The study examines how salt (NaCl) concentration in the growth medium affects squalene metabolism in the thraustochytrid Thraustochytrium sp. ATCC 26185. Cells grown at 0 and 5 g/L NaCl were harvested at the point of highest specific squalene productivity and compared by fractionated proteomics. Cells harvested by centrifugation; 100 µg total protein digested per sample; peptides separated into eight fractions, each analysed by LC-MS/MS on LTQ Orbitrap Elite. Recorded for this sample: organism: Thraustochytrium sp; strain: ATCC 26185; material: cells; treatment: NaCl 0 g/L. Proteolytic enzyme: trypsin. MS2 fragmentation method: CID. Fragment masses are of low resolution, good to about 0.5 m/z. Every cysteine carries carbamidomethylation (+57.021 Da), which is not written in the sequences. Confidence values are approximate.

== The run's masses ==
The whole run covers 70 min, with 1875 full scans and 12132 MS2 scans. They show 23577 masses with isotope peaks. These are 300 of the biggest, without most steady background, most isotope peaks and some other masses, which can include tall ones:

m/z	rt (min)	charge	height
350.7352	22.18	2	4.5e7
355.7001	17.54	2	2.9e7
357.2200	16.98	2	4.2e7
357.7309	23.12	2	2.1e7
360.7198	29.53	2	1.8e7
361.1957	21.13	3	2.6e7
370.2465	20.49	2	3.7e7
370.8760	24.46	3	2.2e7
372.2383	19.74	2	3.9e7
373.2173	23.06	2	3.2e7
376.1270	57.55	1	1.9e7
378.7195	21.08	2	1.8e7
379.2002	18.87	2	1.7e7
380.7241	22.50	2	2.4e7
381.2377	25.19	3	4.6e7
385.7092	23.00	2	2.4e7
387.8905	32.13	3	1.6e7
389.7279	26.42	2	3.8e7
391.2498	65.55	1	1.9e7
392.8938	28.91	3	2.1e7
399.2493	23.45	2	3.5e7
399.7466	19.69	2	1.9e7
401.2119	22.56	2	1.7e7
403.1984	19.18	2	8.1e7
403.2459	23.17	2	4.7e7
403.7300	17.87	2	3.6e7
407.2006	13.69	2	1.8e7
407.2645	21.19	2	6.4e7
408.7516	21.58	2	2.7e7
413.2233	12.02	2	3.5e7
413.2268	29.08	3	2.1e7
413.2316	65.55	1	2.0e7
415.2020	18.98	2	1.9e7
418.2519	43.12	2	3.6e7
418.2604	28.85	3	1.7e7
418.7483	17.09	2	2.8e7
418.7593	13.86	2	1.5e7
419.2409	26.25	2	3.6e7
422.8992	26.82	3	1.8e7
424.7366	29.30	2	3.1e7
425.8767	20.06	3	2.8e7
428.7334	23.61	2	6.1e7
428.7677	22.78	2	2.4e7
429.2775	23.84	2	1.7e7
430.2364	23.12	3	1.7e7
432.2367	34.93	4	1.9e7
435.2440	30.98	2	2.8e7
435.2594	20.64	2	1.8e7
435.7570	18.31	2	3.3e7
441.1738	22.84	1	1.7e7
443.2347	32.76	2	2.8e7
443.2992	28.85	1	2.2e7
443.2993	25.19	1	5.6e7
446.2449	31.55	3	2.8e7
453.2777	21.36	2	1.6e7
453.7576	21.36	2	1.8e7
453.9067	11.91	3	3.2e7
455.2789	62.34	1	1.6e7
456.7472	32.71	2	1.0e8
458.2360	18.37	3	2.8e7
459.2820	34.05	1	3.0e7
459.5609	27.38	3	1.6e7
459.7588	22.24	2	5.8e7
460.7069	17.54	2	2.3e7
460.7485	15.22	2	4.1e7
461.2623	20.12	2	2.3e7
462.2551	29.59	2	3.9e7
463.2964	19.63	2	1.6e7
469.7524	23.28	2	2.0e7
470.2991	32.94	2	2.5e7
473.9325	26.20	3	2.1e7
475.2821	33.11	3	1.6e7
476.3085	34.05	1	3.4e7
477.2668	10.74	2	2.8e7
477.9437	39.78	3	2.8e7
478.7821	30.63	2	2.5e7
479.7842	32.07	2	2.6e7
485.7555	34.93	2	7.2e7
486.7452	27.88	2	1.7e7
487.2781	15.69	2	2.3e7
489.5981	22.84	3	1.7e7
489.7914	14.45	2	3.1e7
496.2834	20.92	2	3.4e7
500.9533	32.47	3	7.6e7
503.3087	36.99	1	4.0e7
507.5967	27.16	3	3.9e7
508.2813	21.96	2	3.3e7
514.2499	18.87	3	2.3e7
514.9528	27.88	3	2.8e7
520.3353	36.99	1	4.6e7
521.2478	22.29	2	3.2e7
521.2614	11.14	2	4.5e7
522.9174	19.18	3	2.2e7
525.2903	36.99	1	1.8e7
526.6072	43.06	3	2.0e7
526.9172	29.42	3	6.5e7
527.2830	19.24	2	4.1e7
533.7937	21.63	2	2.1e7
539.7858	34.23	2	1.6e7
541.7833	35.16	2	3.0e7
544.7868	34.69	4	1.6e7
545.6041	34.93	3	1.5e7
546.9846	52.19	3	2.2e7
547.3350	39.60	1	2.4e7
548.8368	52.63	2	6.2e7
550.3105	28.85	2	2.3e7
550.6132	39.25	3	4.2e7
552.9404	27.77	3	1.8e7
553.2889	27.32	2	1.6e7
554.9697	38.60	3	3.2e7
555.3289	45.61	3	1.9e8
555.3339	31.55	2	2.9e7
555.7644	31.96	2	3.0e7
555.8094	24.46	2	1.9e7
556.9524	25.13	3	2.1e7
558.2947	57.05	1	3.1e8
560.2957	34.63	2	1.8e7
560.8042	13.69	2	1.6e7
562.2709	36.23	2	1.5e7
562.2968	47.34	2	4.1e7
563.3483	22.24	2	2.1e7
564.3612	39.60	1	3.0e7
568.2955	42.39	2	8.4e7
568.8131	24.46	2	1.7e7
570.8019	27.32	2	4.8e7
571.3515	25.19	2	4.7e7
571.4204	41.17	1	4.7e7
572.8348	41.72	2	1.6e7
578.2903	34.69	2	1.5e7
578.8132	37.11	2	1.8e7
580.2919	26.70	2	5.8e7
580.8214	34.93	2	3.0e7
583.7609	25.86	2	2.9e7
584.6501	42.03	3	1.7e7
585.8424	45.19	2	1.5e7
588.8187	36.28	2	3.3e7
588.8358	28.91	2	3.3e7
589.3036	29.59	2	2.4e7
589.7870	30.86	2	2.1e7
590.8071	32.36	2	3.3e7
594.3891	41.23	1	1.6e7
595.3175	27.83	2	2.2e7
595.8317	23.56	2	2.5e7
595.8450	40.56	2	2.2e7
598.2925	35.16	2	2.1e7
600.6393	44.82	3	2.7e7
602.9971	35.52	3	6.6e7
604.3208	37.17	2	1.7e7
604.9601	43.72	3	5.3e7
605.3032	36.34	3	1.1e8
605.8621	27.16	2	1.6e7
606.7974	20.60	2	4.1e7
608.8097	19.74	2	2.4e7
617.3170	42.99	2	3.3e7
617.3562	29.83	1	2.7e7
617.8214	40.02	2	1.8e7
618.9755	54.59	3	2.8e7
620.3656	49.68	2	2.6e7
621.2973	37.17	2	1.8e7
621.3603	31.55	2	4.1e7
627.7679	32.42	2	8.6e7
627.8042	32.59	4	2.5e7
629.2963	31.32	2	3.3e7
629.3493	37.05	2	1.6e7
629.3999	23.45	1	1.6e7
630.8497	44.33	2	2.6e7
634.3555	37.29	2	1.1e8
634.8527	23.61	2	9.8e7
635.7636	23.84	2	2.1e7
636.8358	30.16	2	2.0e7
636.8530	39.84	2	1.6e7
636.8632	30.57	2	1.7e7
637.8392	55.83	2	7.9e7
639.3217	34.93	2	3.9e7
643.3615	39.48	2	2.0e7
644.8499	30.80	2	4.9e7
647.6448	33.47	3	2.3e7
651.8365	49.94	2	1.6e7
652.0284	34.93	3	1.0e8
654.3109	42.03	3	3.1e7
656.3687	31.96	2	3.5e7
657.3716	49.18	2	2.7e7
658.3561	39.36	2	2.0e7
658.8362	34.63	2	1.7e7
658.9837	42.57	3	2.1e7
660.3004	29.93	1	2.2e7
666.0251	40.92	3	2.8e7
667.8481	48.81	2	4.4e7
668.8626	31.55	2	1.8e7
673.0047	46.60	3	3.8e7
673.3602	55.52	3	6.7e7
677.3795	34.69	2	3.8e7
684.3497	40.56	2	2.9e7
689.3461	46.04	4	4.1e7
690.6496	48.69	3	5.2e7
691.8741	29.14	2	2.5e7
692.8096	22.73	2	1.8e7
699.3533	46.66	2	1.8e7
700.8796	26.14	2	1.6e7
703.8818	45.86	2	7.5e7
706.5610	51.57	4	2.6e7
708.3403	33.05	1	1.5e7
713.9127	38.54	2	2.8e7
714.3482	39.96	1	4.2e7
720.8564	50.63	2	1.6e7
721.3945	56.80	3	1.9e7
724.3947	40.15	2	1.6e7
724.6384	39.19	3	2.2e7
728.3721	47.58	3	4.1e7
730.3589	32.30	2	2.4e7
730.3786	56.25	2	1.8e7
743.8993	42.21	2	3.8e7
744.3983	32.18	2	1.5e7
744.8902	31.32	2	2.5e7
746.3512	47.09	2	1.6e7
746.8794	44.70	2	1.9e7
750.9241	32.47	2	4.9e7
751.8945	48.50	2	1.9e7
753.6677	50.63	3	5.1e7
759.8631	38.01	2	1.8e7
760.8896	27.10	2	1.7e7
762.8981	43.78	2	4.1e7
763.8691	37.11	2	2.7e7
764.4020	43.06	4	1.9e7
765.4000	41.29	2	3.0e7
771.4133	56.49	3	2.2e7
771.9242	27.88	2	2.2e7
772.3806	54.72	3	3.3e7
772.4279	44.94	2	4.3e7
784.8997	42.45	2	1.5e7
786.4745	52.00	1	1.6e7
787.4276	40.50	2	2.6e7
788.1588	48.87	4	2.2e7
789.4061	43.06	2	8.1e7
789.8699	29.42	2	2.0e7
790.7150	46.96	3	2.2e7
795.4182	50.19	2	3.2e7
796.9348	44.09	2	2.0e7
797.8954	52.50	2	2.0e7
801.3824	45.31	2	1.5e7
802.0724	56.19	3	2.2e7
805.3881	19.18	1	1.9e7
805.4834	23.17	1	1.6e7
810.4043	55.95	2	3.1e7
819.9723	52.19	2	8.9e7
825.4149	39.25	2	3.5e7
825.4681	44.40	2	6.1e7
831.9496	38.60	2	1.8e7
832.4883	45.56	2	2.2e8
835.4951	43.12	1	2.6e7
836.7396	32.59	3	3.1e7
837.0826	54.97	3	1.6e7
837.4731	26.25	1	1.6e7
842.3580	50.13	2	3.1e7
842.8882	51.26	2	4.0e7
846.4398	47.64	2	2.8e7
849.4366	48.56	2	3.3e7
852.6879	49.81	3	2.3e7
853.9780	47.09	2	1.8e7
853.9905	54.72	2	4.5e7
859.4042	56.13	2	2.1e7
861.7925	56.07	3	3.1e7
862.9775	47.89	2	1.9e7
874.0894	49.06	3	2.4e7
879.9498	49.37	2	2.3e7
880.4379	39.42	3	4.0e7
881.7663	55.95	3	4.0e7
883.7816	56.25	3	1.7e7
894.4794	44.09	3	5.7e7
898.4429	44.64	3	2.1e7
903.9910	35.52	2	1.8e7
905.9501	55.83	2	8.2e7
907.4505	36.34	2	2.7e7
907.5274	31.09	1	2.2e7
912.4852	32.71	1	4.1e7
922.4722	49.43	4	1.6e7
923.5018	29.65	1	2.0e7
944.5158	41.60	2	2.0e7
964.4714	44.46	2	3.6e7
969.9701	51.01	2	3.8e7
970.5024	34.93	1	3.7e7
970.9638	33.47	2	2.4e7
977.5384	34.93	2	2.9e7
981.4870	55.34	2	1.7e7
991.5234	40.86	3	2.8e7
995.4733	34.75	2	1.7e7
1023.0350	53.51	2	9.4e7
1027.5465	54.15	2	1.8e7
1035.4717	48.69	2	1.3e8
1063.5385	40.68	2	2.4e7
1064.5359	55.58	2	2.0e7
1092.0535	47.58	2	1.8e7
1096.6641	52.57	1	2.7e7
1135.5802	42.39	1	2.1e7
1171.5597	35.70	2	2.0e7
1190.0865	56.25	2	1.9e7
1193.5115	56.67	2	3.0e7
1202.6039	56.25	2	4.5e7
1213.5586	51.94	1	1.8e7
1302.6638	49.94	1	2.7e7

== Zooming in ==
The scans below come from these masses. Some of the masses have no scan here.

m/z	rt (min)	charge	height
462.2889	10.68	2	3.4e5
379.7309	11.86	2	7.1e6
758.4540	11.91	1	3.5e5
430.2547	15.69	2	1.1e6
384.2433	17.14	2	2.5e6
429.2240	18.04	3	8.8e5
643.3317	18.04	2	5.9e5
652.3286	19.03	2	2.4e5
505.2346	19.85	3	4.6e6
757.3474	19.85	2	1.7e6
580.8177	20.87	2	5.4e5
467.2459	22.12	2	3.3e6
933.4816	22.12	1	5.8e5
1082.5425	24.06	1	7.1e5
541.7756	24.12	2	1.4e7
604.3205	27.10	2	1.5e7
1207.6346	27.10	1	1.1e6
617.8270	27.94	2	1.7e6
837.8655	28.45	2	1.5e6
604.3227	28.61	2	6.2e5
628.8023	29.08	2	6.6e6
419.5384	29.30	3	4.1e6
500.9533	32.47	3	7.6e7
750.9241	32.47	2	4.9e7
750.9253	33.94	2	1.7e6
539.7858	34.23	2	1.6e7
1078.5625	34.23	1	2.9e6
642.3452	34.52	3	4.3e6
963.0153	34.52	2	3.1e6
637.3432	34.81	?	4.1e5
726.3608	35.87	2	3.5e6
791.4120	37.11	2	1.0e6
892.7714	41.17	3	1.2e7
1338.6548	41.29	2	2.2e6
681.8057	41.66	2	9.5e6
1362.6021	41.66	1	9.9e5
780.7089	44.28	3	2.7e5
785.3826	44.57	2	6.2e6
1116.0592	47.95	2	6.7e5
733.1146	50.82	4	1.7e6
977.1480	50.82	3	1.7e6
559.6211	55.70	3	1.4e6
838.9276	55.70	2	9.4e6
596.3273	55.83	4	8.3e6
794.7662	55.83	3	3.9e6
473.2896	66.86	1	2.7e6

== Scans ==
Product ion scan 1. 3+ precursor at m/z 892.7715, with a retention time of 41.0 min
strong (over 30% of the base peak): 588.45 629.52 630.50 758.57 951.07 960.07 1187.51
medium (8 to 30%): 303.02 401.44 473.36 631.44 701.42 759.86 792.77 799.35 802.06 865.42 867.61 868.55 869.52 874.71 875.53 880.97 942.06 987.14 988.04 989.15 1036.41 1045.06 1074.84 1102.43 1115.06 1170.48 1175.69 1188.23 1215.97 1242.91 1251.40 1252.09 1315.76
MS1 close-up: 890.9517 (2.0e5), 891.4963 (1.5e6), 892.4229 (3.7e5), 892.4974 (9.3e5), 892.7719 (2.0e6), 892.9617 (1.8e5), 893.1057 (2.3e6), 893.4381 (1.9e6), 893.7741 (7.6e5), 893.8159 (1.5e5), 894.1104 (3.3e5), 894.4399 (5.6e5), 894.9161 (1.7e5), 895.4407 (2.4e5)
Putative peptide: VDKGQASIMNAAEGETSTQGLDGLGAR, 99%
Fragment matches: 303.02 is y3; 473.36 is y5; 588.45 is y6; 701.42 is y7; 758.57 is y8; 799.35 is b8; 802.06 is b16++; 869.52 is y9-NH3; 951.07 is b19-H2O++; 960.07 is b19++; 987.14 is y20-H2O++; 1045.06 is b21++; 1074.84 is y11 or y22++; 1102.43 is b22++; 1175.69 is y12; 1187.51 is b24++; 1215.97 is b25++; 1242.91 is b26-H2O++; 1315.76 is b13

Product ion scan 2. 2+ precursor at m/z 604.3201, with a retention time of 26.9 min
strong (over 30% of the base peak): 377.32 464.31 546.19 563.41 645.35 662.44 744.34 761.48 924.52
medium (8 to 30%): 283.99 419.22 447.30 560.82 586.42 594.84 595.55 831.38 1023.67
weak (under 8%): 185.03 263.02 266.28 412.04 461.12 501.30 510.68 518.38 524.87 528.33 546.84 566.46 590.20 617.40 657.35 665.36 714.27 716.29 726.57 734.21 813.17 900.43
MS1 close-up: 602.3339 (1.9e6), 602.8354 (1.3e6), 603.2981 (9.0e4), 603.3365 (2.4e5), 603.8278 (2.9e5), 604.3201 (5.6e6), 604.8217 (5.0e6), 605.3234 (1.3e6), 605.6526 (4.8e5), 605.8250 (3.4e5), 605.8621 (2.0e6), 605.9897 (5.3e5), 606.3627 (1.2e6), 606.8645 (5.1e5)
Putative peptide: SPVYVVVSSDR, 99%
Fragment matches: 185.03 is b2; 266.28 is b3-H2O; 283.99 is b3; 377.32 is y3; 419.22 is a4; 447.30 is b4; 464.31 is y4; 518.38 is a5; 528.33 is b5-H2O; 546.19 is b5; 560.82 is y10++; 563.41 is y5; 595.55 is parent-H2O++; 617.40 is a6; 645.35 is b6; 662.44 is y6; 726.57 is b7-H2O; 744.34 is b7; 761.48 is y7; 831.38 is b8; 900.43 is b9-H2O; 924.52 is y8; 1023.67 is y9

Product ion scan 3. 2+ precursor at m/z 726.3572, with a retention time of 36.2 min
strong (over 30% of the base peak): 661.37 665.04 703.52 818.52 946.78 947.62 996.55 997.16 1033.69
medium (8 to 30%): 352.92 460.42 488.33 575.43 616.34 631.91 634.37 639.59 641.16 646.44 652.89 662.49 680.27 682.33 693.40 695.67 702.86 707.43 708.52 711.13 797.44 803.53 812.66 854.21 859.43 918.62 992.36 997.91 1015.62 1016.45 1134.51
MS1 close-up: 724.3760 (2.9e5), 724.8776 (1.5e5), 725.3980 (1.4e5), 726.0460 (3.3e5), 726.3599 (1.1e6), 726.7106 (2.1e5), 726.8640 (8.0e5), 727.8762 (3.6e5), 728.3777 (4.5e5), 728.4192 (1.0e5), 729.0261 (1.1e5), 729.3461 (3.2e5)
Putative peptide: LGFTSQDGADALTR, 99%
Fragment matches: 460.42 is y4; 488.33 is b5-H2O; 575.43 is y5; 616.34 is b6-H2O; 634.37 is b6; 646.44 is y6; 703.52 is y7; 818.52 is y8; 859.43 is b9-H2O; 946.78 is y9; 1015.62 is y10-H2O; 1033.69 is y10; 1134.51 is y11

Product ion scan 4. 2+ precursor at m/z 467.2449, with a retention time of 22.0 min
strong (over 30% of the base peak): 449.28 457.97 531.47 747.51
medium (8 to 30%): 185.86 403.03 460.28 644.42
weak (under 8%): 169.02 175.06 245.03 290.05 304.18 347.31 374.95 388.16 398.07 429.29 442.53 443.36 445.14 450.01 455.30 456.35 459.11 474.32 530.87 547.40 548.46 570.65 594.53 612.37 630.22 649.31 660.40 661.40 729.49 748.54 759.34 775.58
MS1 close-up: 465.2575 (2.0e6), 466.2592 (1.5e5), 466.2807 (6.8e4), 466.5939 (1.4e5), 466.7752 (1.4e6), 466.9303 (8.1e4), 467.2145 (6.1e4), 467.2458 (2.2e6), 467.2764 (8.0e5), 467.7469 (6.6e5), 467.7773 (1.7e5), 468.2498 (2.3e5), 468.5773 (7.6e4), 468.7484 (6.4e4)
Putative peptide: TGMLAGVER, 99%
Fragment matches: 175.06 is y1; 290.05 is b3; 304.18 is y2; 403.03 is y3 or b4; 456.35 is b5-H2O; 457.97 is parent-H2O++; 460.28 is y4; 474.32 is b5; 531.47 is y5; 612.37 is b7-H2O; 630.22 is b7; 644.42 is y6; 759.34 is b8; 775.58 is y7

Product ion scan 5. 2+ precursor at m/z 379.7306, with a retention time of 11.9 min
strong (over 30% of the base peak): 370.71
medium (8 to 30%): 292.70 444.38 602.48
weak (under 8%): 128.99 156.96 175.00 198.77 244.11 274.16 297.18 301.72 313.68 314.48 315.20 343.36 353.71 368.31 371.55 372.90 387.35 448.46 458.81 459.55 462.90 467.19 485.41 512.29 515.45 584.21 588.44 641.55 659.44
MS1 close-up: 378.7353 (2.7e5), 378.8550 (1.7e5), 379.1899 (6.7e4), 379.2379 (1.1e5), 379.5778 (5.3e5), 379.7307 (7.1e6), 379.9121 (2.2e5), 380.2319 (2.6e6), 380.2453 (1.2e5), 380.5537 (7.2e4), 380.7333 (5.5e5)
Putative peptide: VGSAGIVR, 99%
Fragment matches: 274.16 is y2; 292.70 is y6-H2O++; 297.18 is b4-H2O; 315.20 is b4; 370.71 is parent-H2O++; 387.35 is y3; 444.38 is y4; 515.45 is y5; 602.48 is y6; 641.55 is y7-H2O; 659.44 is y7

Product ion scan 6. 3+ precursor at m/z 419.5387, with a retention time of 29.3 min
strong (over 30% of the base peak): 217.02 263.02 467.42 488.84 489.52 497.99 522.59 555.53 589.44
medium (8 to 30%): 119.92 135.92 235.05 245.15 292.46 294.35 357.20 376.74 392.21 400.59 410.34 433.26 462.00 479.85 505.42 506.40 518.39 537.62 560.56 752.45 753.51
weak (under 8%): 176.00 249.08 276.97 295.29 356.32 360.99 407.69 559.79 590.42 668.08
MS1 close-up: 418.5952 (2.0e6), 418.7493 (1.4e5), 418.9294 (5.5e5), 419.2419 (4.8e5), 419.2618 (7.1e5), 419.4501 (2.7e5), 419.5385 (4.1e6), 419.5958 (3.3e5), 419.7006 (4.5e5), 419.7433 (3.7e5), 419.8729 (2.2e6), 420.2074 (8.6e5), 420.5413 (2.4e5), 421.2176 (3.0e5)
Putative peptide: FDEIYASHFK, 99%
Fragment matches: 245.15 is b2-H2O; 294.35 is y2; 376.74 is y6++; 392.21 is b3; 433.26 is y7++; 497.99 is y8++; 505.42 is b4; 518.39 is y4; 555.53 is y9++; 589.44 is y5; 590.42 is y5 13C; 752.45 is y6; 753.51 is y6 13C

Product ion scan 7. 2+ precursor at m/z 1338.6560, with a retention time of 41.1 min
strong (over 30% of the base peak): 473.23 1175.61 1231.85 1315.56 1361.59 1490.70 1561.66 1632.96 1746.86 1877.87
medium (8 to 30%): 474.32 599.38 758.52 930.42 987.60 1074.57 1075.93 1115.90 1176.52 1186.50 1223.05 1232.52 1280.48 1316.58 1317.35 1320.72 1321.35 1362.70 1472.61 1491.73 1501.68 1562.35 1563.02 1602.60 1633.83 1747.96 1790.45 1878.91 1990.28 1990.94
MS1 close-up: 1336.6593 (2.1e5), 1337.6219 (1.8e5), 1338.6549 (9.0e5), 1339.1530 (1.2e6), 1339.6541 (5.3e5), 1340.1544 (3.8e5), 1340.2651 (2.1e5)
Same neutral mass as scan 1, at another charge and at about the same time. Recurring here: that scan's b13, y5, y8 and y12.
Putative peptide: VDKGQASIMNAAEGETSTQGLDGLGAR, 99%
Fragment matches: 473.23 is y5; 474.32 is y5 13C; 599.38 is b6; 758.52 is y8; 930.42 is b9; 987.60 is y10; 1074.57 is y11; 1175.61 is y12; 1176.52 is y12 13C; 1186.50 is b12; 1231.85 is y25++; 1315.56 is b13; 1316.58 is b13 13C; 1361.59 is y14; 1362.70 is y14 13C; 1472.61 is y15-H2O; 1490.70 is y15; 1491.73 is y15 13C; 1501.68 is b15; 1561.66 is y16; 1602.60 is b16; 1632.96 is y17; 1633.83 is y17 13C; 1746.86 is y18; 1747.96 is y18 13C; 1877.87 is y19; 1878.91 is y19 13C; 1990.94 is y20

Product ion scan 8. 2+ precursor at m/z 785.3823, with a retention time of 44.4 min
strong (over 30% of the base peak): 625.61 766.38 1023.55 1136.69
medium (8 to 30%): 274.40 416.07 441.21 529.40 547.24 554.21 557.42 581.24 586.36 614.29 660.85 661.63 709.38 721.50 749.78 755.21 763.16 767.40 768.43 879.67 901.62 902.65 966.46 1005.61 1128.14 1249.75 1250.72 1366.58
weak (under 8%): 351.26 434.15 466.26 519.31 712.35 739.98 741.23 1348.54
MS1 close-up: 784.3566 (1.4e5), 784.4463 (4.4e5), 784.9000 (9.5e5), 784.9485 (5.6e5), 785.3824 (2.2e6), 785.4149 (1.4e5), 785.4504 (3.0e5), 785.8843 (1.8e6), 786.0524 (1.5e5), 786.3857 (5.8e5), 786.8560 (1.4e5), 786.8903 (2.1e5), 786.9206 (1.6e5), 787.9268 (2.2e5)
Putative peptide: GATGFLGSIGQDDFGK, 99%
Fragment matches: 351.26 is y3; 416.07 is b5-H2O; 434.15 is b5; 466.26 is y4; 519.31 is a6; 529.40 is b6-H2O; 547.24 is b6; 581.24 is y5; 586.36 is b7-H2O; 709.38 is y6; 712.35 is y14-H2O++; 721.50 is y14++; 766.38 is y7; 767.40 is y7 13C; 879.67 is y8; 966.46 is y9; 1005.61 is y10-H2O; 1023.55 is y10; 1136.69 is y11; 1348.54 is b14-H2O; 1366.58 is b14

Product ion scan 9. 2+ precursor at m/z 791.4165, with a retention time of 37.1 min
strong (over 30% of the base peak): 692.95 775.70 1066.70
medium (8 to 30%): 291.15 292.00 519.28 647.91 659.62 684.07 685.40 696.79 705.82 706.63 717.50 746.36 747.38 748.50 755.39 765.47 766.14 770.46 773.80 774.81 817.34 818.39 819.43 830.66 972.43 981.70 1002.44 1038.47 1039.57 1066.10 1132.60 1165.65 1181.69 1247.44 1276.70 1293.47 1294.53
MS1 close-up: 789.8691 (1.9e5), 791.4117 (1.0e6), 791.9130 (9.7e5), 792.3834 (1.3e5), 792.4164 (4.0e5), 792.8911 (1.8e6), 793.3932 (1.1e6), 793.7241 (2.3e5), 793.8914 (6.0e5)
Putative peptide: ATVGDTGYASGAASLIK, 90%
Fragment matches: 519.28 is y11++; 659.62 is y7; 746.36 is y8; 765.47 is b8; 817.34 is y9; 818.39 is b9-H2O; 819.43 is b9-H2O 13C

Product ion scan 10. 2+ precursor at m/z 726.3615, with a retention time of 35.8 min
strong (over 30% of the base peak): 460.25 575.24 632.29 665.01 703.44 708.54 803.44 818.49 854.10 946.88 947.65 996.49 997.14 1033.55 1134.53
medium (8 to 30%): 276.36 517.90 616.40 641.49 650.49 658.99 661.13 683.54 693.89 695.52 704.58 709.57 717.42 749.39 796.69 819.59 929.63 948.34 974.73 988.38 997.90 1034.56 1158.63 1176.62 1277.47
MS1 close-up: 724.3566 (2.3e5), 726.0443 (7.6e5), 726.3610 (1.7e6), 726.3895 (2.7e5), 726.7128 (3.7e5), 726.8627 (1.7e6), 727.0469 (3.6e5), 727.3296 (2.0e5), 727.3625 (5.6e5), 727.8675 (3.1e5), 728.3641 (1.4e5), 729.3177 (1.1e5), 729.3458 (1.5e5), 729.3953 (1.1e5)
The same precursor as scan 3 and at about the same time. Shared peaks include scan 3's y4, y5, y7, y8, y10 and y11.
Putative peptide: LGFTSQDGADALTR, 98%
Fragment matches: 276.36 is y2; 460.25 is y4; 575.24 is y5; 616.40 is b6-H2O; 641.49 is y12++; 703.44 is y7; 704.58 is y7 13C; 717.42 is parent-H2O++; 749.39 is b7; 818.49 is y8; 819.59 is y8 13C; 1033.55 is y10; 1034.56 is y10 13C; 1134.53 is y11; 1158.63 is b12-H2O; 1176.62 is b12

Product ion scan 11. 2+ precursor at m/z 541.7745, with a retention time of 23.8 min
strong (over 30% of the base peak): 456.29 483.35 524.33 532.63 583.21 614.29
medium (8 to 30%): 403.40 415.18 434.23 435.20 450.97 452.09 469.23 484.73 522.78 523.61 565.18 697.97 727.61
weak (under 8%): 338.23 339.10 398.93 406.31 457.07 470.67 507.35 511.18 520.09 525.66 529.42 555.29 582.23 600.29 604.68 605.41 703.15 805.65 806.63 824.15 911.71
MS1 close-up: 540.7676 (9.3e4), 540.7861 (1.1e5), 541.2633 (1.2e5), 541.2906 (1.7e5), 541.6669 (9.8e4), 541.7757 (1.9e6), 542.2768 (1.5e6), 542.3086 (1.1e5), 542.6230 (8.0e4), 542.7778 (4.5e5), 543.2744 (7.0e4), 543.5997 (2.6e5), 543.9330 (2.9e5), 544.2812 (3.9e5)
Putative peptide: NGPSLMPGGPR, 99%
Fragment matches: 338.23 is b4-H2O; 456.29 is y9++; 469.23 is b5; 483.35 is y5; 484.73 is y10++; 532.63 is parent-H2O++; 582.23 is b6-H2O; 583.21 is b6-NH3; 600.29 is b6; 614.29 is y6

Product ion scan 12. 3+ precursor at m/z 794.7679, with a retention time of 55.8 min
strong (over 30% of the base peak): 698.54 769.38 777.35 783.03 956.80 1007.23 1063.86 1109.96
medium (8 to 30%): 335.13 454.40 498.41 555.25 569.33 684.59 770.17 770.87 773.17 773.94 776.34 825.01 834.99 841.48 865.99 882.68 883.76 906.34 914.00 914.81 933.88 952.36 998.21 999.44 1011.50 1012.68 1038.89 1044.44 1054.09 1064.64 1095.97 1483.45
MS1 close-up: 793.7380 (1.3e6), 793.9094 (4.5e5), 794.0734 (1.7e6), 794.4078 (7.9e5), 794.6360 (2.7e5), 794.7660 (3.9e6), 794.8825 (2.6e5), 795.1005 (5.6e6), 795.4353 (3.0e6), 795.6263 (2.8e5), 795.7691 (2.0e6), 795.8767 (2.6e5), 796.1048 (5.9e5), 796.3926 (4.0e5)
Putative peptide: QKLTTETVN[Deamidated]ELLELAEATHLK, 90%
Fragment matches: 454.40 is b4-NH3; 498.41 is y4; 569.33 is y5; 698.54 is y6; 769.38 is y7; 841.48 is y15++; 882.68 is y8; 906.34 is y16++; 956.80 is y17++; 998.21 is y18-H2O++; 1007.23 is y18++; 1011.50 is y9; 1012.68 is y9 13C; 1063.86 is y19++; 1109.96 is b20-H2O++

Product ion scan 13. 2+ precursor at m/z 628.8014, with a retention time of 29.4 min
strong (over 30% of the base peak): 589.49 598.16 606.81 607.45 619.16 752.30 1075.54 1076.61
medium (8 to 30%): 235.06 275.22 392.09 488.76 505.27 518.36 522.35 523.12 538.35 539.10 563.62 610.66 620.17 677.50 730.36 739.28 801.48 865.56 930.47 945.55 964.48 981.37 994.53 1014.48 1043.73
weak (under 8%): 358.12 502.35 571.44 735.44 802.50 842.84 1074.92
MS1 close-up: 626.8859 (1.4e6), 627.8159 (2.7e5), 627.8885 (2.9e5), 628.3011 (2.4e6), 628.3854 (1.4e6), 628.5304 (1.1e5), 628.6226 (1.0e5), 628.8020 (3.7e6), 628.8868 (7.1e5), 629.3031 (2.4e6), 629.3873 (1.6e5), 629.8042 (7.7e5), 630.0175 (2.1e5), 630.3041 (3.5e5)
The same neutral mass as scan 6, at another charge and at about the same time. Shared peaks include scan 6's b3, b4, y4, y5 and y6.
Putative peptide: FDEIYASHFK, 99%
Fragment matches: 235.06 is a2; 392.09 is b3; 505.27 is b4; 518.36 is y4; 571.44 is y5-H2O; 589.49 is y5; 735.44 is y6-NH3; 739.28 is b6; 752.30 is y6; 865.56 is y7; 945.55 is b8-H2O; 994.53 is y8

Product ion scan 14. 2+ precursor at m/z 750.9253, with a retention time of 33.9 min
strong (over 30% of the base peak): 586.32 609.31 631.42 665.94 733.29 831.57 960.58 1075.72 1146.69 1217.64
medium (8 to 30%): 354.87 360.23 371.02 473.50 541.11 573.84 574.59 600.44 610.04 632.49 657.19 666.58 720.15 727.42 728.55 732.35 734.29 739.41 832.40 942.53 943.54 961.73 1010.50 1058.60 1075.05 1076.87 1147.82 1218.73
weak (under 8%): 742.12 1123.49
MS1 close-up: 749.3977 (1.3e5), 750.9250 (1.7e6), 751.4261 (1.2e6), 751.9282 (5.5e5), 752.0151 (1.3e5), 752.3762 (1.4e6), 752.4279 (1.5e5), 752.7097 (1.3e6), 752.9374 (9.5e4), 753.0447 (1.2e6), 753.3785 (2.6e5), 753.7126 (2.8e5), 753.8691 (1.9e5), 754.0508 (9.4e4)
Putative peptide: GILAADESIGTIGKR, 99%
Fragment matches: 360.23 is y3; 573.84 is y11++; 609.31 is y12++; 631.42 is y6; 632.49 is y6 13C; 665.94 is y13++; 727.42 is y7-NH3; 739.41 is b8-H2O; 742.12 is parent-H2O++; 831.57 is y8; 832.40 is y8 13C; 942.53 is y9-H2O; 960.58 is y9; 961.73 is y9 13C; 1010.50 is b11-H2O; 1058.60 is y10-NH3; 1075.72 is y10; 1076.87 is y10 13C; 1123.49 is b12-H2O; 1146.69 is y11; 1147.82 is y11 13C; 1217.64 is y12; 1218.73 is y12 13C

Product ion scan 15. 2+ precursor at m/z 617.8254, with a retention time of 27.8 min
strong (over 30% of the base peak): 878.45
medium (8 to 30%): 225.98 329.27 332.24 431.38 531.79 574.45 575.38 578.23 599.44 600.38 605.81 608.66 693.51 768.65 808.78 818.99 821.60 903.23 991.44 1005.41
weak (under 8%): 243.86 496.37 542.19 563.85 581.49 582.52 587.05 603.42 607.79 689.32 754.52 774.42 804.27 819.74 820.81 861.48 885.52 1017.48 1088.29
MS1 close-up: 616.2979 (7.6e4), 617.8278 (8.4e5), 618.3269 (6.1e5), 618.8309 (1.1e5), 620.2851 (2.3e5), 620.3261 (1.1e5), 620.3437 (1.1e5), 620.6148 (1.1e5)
Putative peptide: ATAIGQDFVNAK, 99%
Fragment matches: 225.98 is b3-H2O; 329.27 is a4; 332.24 is y3; 431.38 is y4; 496.37 is y9++; 531.79 is y10++; 542.19 is b6; 578.23 is y5; 608.66 is parent-H2O++; 693.51 is y6; 821.60 is y7; 861.48 is y8-NH3; 878.45 is y8; 885.52 is b9-H2O; 903.23 is b9; 991.44 is y9; 1017.48 is b10

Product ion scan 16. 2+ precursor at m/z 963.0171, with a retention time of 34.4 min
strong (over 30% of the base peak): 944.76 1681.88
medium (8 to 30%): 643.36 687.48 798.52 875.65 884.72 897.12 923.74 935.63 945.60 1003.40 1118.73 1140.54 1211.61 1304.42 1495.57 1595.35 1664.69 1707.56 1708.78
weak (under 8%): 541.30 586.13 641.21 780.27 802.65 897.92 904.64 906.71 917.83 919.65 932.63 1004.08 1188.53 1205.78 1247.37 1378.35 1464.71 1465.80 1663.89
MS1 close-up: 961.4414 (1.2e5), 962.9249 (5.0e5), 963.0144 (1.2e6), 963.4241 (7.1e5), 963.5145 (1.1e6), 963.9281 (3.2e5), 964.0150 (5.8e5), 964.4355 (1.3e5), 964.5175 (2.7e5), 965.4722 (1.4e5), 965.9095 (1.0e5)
Putative peptide: CQLALQAPIKDNITDPK, 90%
Fragment matches: 586.13 is b5; 687.48 is y6; 802.65 is y7; 1140.54 is y10; 1211.61 is y11; 1465.80 is b13; 1663.89 is b15-H2O; 1664.69 is b15-NH3; 1681.88 is b15

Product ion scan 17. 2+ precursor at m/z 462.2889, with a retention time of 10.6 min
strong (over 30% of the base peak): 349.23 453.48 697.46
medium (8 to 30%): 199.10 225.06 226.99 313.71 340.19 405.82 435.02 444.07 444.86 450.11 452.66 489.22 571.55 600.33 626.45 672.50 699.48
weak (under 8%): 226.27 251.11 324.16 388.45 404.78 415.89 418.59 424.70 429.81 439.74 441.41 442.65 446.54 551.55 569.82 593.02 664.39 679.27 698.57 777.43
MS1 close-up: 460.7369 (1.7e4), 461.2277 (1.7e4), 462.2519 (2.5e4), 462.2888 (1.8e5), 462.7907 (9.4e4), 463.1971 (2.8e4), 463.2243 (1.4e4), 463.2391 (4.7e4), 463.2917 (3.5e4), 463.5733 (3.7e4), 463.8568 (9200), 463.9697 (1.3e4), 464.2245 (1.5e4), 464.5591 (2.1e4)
Putative peptide: LIAHTQIK, 99%
Fragment matches: 199.10 is a2; 226.99 is b2; 313.71 is y5++; 349.23 is y6++; 405.82 is y7++; 435.02 is b4; 453.48 is parent-H2O++; 489.22 is y4; 626.45 is y5; 664.39 is b6; 679.27 is y6-H2O; 697.46 is y6; 698.57 is y6 13C; 777.43 is b7

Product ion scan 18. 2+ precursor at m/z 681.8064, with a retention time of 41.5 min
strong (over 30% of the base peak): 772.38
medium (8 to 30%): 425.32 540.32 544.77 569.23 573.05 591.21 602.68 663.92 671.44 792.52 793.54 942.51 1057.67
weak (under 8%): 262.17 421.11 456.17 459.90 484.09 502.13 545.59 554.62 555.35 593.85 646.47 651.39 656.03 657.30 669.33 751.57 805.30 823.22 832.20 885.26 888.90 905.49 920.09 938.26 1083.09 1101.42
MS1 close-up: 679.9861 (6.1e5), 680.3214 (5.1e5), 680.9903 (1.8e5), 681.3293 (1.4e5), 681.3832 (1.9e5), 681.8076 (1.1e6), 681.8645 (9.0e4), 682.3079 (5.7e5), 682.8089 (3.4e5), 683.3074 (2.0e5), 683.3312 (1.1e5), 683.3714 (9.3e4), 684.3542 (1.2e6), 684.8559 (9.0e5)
Putative peptide: ASFDGITMDYSR, 99%
Fragment matches: 262.17 is y2; 421.11 is b4; 425.32 is y3; 540.32 is y4; 591.21 is b6; 602.68 is y10++; 646.47 is y11++; 671.44 is y5; 772.38 is y6; 805.30 is b8-H2O; 823.22 is b8; 938.26 is b9; 942.51 is y8; 1057.67 is y9; 1101.42 is b10

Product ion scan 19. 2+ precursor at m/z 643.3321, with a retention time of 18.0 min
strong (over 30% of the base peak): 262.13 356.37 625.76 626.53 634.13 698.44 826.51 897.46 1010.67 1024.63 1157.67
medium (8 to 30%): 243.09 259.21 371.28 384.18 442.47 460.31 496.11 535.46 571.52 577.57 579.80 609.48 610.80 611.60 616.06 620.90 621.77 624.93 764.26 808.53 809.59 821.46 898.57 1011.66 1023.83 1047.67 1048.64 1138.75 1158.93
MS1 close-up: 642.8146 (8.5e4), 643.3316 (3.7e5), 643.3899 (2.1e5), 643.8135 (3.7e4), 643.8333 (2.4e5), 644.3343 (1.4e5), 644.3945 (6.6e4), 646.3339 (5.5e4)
Putative peptide: KFLAQGSYESR, 99%
Fragment matches: 259.21 is b2-NH3; 262.13 is y2; 371.28 is b3-H2O; 442.47 is b4-H2O; 460.31 is b4; 571.52 is b5-NH3; 634.13 is parent-H2O++; 698.44 is y6; 808.53 is y7-H2O; 826.51 is y7; 897.46 is y8; 898.57 is y8 13C; 1010.67 is y9; 1011.66 is y9 13C; 1024.63 is b9; 1157.67 is y10

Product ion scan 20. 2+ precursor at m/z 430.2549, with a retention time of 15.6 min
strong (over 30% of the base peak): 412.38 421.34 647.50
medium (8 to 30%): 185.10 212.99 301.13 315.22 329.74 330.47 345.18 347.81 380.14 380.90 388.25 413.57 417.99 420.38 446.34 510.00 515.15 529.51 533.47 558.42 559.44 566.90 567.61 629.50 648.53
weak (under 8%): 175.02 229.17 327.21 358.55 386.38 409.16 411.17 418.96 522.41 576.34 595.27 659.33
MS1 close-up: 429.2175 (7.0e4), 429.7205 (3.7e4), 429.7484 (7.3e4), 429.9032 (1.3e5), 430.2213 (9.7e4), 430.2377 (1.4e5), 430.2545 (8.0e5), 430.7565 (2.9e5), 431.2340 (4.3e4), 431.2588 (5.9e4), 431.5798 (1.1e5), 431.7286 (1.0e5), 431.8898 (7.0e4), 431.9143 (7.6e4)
Putative peptide: VLNSTLGR, 50% or VLNSTIGR, 50%
The I/L forms fit the peaks equally well.
Fragment matches under the best match: 175.02 is y1; 185.10 is a2; 212.99 is b2; 345.18 is y3; 386.38 is a4; 421.34 is parent-H2O++; 446.34 is y4; 515.15 is b5; 533.47 is y5; 647.50 is y6; 648.53 is y6 13C

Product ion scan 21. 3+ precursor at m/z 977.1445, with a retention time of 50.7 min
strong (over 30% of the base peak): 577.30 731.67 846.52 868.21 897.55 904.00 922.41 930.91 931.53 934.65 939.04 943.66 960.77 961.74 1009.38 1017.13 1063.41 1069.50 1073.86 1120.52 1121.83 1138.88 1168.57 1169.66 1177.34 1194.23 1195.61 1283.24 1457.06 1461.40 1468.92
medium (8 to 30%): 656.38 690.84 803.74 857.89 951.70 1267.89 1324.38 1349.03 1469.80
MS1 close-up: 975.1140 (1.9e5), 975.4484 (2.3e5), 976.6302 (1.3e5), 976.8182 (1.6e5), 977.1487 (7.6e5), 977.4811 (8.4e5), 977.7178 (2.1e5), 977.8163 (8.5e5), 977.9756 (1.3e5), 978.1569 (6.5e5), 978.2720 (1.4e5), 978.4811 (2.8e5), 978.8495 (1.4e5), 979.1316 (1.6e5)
Putative peptide: DALNELKLGDQTAVHEADYGVLPDMSK, 99%
Fragment matches: 577.30 is y5; 656.38 is b6; 731.67 is y13++; 803.74 is b15++; 846.52 is y8; 857.89 is y16-H2O++; 868.21 is b16++; 897.55 is b8; 930.91 is y17++; 939.04 is y26+++; 960.77 is b18++; 1009.38 is y9; 1017.13 is y19++; 1069.50 is b10; 1073.86 is y20++; 1120.52 is b21++; 1177.34 is b22++; 1194.23 is y22++; 1195.61 is y11; 1283.24 is b24++; 1324.38 is y12; 1349.03 is b25++; 1468.92 is b14; 1469.80 is b14 13C

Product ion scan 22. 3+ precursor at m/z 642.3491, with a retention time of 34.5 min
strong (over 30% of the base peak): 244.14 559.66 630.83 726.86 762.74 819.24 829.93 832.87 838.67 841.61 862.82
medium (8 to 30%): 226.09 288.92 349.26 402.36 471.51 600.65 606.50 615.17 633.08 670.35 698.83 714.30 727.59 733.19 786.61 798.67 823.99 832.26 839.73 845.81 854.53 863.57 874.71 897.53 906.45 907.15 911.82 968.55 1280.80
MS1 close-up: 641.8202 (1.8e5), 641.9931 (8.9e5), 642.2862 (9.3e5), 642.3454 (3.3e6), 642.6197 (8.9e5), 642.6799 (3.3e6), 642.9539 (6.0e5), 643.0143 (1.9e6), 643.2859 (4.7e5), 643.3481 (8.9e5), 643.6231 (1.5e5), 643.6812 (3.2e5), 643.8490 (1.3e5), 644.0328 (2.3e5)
Putative peptide: CQLALQAPIKDNITDPK, 90%
Fragment matches: 226.09 is y2-H2O; 244.14 is y2; 288.92 is b2; 606.50 is y11++; 670.35 is y12++ or y6-NH3; 714.30 is b6; 726.86 is y13++; 733.19 is b13++; 762.74 is y14++; 819.24 is y15++; 832.87 is b15-H2O++ or b15-NH3++; 841.61 is b15++

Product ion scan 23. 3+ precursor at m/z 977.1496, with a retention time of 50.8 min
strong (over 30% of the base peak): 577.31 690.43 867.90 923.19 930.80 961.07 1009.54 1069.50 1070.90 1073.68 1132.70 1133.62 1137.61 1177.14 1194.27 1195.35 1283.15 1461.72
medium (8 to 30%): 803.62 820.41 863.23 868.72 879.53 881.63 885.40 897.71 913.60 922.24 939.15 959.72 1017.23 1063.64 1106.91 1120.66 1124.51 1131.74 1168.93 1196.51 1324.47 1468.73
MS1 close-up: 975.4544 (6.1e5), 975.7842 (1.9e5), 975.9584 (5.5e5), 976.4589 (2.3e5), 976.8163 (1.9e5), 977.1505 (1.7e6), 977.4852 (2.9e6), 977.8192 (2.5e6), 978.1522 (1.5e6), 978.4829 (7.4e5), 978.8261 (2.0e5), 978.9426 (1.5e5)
Same precursor as scan 21 and at about the same time. Shared peaks include that scan's b24++, y5, y9, y17++, y19++, y20++, y22++ and y26+++.
Putative peptide: DALNELKLGDQTAVHEADYGVLPDMSK, 99%
Fragment matches: 577.31 is y5; 690.43 is y6; 803.62 is b15++; 867.90 is b16++; 879.53 is b8-H2O; 930.80 is y17++; 939.15 is y26+++; 961.07 is b18++; 1009.54 is y9; 1017.23 is y19++; 1069.50 is b10; 1070.90 is b20++; 1073.68 is y20++; 1120.66 is b21++; 1124.51 is y10; 1137.61 is y21++; 1177.14 is b22++; 1194.27 is y22++; 1283.15 is b24++; 1461.72 is y13; 1468.73 is b14

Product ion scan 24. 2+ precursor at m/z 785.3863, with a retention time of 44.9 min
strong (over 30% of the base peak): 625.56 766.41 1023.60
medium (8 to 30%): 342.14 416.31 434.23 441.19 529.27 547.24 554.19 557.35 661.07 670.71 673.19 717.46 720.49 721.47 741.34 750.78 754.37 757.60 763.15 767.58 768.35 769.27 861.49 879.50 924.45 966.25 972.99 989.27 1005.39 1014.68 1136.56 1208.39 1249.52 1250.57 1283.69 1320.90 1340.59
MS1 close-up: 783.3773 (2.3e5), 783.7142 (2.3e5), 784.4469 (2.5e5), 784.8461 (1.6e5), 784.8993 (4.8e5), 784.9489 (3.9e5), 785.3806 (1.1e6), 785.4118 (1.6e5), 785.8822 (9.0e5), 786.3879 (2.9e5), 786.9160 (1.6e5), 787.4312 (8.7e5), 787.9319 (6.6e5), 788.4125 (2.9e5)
Same precursor as scan 8 and at about the same time. Recurring here: scan 8's b5, b6, y7, y8, y9, y10 and y11.
Putative peptide: GATGFLGSIGQDDFGK, 99%
Fragment matches: 416.31 is b5-H2O; 434.23 is b5; 529.27 is b6-H2O; 547.24 is b6; 766.41 is y7; 767.58 is y7 13C; 861.49 is b10; 879.50 is y8; 966.25 is y9; 1005.39 is y10-H2O; 1023.60 is y10; 1136.56 is y11; 1283.69 is y12; 1340.59 is y13

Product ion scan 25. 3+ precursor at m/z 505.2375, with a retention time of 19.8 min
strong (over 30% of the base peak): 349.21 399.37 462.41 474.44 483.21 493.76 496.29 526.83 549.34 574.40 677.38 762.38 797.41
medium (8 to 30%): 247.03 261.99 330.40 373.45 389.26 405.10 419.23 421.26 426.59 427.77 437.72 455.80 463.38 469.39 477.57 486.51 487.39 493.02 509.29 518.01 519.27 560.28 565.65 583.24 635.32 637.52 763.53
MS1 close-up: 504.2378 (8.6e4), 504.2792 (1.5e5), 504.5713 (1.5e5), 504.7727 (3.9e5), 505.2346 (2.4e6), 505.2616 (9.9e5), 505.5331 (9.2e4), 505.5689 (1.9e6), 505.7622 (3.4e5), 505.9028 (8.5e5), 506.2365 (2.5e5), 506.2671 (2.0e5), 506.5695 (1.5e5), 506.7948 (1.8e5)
Putative peptide: FAHYTGCQSLSSR, 99%
Fragment matches: 330.40 is b6-H2O++ or y6-H2O++; 349.21 is y3; 419.23 is b7++ or y7++; 462.41 is y4; 463.38 is y4 13C; 483.21 is b8++; 519.27 is b4; 526.83 is b9++; 549.34 is y5; 574.40 is b10-H2O++; 583.24 is b10++; 677.38 is y6 or b6

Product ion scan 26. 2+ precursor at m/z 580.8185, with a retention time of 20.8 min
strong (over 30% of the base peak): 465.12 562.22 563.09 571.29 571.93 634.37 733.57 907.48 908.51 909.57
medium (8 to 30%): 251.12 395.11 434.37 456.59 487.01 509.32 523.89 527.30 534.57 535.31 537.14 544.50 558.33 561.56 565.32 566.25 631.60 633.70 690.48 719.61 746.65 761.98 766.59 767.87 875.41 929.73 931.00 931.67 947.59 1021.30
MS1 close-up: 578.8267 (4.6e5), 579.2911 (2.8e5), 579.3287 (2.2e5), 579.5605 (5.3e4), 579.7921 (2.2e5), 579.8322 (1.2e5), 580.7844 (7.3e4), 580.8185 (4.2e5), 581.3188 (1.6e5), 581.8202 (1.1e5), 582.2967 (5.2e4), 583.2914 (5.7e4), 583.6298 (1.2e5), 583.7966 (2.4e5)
Putative peptide: VNTIVVTDGSR, 90%
Fragment matches: 434.37 is y4; 509.32 is b5-H2O; 527.30 is b5; 535.31 is y5; 571.93 is parent-H2O++; 634.37 is y6; 733.57 is y7; 947.59 is y9

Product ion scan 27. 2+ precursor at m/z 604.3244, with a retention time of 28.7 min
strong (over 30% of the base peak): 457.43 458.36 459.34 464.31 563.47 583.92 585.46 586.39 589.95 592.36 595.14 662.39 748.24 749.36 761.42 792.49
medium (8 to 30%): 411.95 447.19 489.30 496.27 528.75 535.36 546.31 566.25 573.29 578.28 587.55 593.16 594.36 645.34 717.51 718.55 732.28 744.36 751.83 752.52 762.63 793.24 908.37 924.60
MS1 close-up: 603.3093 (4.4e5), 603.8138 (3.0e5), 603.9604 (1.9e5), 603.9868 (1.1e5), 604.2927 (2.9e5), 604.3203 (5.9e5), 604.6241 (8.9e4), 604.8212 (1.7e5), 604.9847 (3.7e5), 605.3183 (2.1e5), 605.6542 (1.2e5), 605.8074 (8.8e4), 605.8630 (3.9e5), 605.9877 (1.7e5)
The same precursor as scan 2, but 2 min later. Recurring here: that scan's b4, b5, b6, y4, y5, y6, y7 and y8.
Putative peptide: SPVYVVVSSDR, 99%
Fragment matches: 447.19 is b4; 464.31 is y4; 546.31 is b5; 563.47 is y5; 595.14 is parent-H2O++; 645.34 is b6; 662.39 is y6; 744.36 is b7 or y7-NH3; 761.42 is y7; 924.60 is y8

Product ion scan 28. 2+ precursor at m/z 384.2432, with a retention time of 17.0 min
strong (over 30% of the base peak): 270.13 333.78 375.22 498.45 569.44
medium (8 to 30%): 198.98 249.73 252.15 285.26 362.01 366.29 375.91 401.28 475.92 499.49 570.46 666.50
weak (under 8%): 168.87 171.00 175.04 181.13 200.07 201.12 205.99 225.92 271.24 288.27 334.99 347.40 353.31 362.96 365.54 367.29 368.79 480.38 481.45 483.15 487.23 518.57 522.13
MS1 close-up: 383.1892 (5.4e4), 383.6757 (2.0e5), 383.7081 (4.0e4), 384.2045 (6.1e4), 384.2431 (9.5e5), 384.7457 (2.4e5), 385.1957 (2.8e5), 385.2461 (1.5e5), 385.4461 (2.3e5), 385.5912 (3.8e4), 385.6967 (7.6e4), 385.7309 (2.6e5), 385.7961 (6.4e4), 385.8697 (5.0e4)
Putative peptide: TPAPILR, 99%
Fragment matches: 171.00 is a2; 175.04 is y1; 181.13 is b2-H2O; 198.98 is b2; 249.73 is y4++; 252.15 is b3-H2O; 270.13 is b3; 285.26 is y5++; 288.27 is y2; 333.78 is y6++; 375.22 is parent-H2O++; 401.28 is y3; 498.45 is y4; 499.49 is y4 13C; 569.44 is y5; 570.46 is y5 13C; 666.50 is y6

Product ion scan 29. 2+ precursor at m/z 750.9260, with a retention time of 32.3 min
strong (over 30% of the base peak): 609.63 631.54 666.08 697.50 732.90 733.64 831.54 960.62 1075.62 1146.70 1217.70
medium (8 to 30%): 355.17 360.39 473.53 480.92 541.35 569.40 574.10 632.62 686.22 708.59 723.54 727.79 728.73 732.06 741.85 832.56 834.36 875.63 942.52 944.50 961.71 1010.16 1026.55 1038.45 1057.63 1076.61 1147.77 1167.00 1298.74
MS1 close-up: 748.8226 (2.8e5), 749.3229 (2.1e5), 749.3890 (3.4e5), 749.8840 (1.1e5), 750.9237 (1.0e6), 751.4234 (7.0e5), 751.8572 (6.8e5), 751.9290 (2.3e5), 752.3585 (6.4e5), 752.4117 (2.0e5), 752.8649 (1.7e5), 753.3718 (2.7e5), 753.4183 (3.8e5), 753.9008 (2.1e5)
Same precursor as scan 14, but 2 min earlier. Shared peaks include scan 14's y8, y9, y10, y11, y11++, y12, y12++ and y13++.
Putative peptide: GILAADESIGTIGKR, 99%
Fragment matches: 355.17 is b4; 360.39 is y3; 473.53 is y4; 480.92 is y9++; 541.35 is b6; 574.10 is y11++; 609.63 is y12++; 631.54 is y6; 632.62 is y6 13C; 666.08 is y13++; 741.85 is parent-H2O++; 831.54 is y8; 832.56 is y8 13C; 942.52 is y9-H2O; 960.62 is y9; 961.71 is y9 13C; 1057.63 is y10-H2O; 1075.62 is y10; 1076.61 is y10 13C; 1146.70 is y11; 1147.77 is y11 13C; 1217.70 is y12; 1298.74 is a14

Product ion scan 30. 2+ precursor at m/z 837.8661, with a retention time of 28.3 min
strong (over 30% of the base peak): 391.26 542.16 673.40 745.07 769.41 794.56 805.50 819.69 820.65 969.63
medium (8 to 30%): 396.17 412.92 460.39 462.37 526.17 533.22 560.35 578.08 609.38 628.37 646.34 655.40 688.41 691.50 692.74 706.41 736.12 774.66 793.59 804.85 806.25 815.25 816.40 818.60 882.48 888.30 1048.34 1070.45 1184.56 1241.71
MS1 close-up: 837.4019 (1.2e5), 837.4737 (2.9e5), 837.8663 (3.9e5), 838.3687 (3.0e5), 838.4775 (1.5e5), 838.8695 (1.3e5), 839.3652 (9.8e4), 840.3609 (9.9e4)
Putative peptide: SVSCGNTSICFASER, 99%
Fragment matches: 391.26 is y3; 462.37 is y4; 609.38 is y5; 688.41 is b7-H2O; 706.41 is b7; 745.07 is y13++; 769.41 is y6; 794.56 is y14++; 882.48 is y7; 969.63 is y8; 1070.45 is y9; 1184.56 is y10; 1241.71 is y11

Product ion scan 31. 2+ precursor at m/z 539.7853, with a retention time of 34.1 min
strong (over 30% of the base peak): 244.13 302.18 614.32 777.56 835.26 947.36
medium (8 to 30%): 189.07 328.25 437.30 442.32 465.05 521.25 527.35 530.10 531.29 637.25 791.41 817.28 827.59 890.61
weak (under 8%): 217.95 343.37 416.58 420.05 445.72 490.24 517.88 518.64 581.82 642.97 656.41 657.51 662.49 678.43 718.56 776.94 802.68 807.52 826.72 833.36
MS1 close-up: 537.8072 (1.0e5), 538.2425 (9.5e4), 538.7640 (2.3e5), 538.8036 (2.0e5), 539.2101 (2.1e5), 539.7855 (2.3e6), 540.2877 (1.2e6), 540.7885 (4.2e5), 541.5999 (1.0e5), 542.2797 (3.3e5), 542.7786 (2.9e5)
Putative peptide: MGLYGDVVPK, 99%
Fragment matches: 189.07 is b2; 244.13 is y2; 302.18 is b3; 343.37 is y3; 437.30 is a4; 442.32 is y4; 445.72 is y8++; 465.05 is b4; 614.32 is y6; 637.25 is b6; 777.56 is y7; 817.28 is b8-H2O; 835.26 is b8; 890.61 is y8; 947.36 is y9

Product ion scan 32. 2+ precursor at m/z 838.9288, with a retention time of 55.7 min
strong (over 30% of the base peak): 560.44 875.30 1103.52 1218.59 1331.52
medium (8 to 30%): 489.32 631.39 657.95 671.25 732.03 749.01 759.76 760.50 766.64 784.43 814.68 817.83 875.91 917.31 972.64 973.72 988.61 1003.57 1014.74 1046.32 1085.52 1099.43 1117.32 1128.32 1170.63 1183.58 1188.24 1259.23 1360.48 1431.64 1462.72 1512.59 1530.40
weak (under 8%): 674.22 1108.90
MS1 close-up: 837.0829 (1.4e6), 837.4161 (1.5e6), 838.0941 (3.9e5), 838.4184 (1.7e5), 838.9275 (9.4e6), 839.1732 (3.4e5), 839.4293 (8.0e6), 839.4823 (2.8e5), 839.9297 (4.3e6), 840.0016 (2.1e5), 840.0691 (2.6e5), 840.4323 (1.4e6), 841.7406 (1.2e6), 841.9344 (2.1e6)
Putative peptide: LTMLDDLDEAAATAVK, 99%
Fragment matches: 489.32 is y5; 560.44 is y6; 631.39 is y7; 671.25 is b6-H2O; 732.03 is y14++; 760.50 is y8; 784.43 is b7-H2O; 875.30 is y9; 917.31 is b8; 988.61 is y10; 1046.32 is b9; 1085.52 is y11-H2O; 1099.43 is b10-H2O; 1103.52 is y11; 1117.32 is b10; 1170.63 is b11-H2O; 1218.59 is y12; 1331.52 is y13; 1360.48 is b13; 1431.64 is b14; 1462.72 is y14; 1512.59 is b15-H2O

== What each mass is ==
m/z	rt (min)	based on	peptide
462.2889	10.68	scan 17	LIAHTQIK
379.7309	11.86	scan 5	VGSAGIVR
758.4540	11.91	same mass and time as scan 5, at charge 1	VGSAGIVR
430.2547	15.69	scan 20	VLNSTLGR (I or L uncertain)
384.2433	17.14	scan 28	TPAPILR
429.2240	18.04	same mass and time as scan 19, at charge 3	KFLAQGSYESR
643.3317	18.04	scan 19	KFLAQGSYESR
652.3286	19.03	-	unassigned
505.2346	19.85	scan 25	FAHYTGCQSLSSR
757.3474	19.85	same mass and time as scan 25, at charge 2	FAHYTGCQSLSSR
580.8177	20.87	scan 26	VNTIVVTDGSR
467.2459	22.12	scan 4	TGMLAGVER
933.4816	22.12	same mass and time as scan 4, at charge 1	TGMLAGVER
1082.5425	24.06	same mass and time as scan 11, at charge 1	NGPSLMPGGPR
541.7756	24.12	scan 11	NGPSLMPGGPR
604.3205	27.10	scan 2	SPVYVVVSSDR
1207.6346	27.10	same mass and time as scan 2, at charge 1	SPVYVVVSSDR
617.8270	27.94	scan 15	ATAIGQDFVNAK
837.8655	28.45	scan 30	SVSCGNTSICFASER
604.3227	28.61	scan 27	SPVYVVVSSDR
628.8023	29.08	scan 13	FDEIYASHFK
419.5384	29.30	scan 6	FDEIYASHFK
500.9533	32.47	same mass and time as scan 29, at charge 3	GILAADESIGTIGKR
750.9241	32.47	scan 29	GILAADESIGTIGKR
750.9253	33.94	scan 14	GILAADESIGTIGKR
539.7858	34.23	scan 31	MGLYGDVVPK
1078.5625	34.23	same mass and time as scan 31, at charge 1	MGLYGDVVPK
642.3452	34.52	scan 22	CQLALQAPIKDNITDPK
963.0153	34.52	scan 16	CQLALQAPIKDNITDPK
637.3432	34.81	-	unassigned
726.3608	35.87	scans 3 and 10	LGFTSQDGADALTR
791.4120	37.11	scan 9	ATVGDTGYASGAASLIK
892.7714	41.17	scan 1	VDKGQASIMNAAEGETSTQGLDGLGAR
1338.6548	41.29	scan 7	VDKGQASIMNAAEGETSTQGLDGLGAR
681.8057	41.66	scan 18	ASFDGITMDYSR
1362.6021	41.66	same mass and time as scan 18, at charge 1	ASFDGITMDYSR
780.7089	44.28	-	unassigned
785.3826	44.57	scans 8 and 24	GATGFLGSIGQDDFGK
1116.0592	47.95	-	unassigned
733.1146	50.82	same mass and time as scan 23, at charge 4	DALNELKLGDQTAVHEADYGVLPDMSK
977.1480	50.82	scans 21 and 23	DALNELKLGDQTAVHEADYGVLPDMSK
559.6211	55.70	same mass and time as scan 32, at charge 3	LTMLDDLDEAAATAVK
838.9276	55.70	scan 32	LTMLDDLDEAAATAVK
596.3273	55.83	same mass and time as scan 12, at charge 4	QKLTTETVN[Deamidated]ELLELAEATHLK
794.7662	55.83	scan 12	QKLTTETVN[Deamidated]ELLELAEATHLK
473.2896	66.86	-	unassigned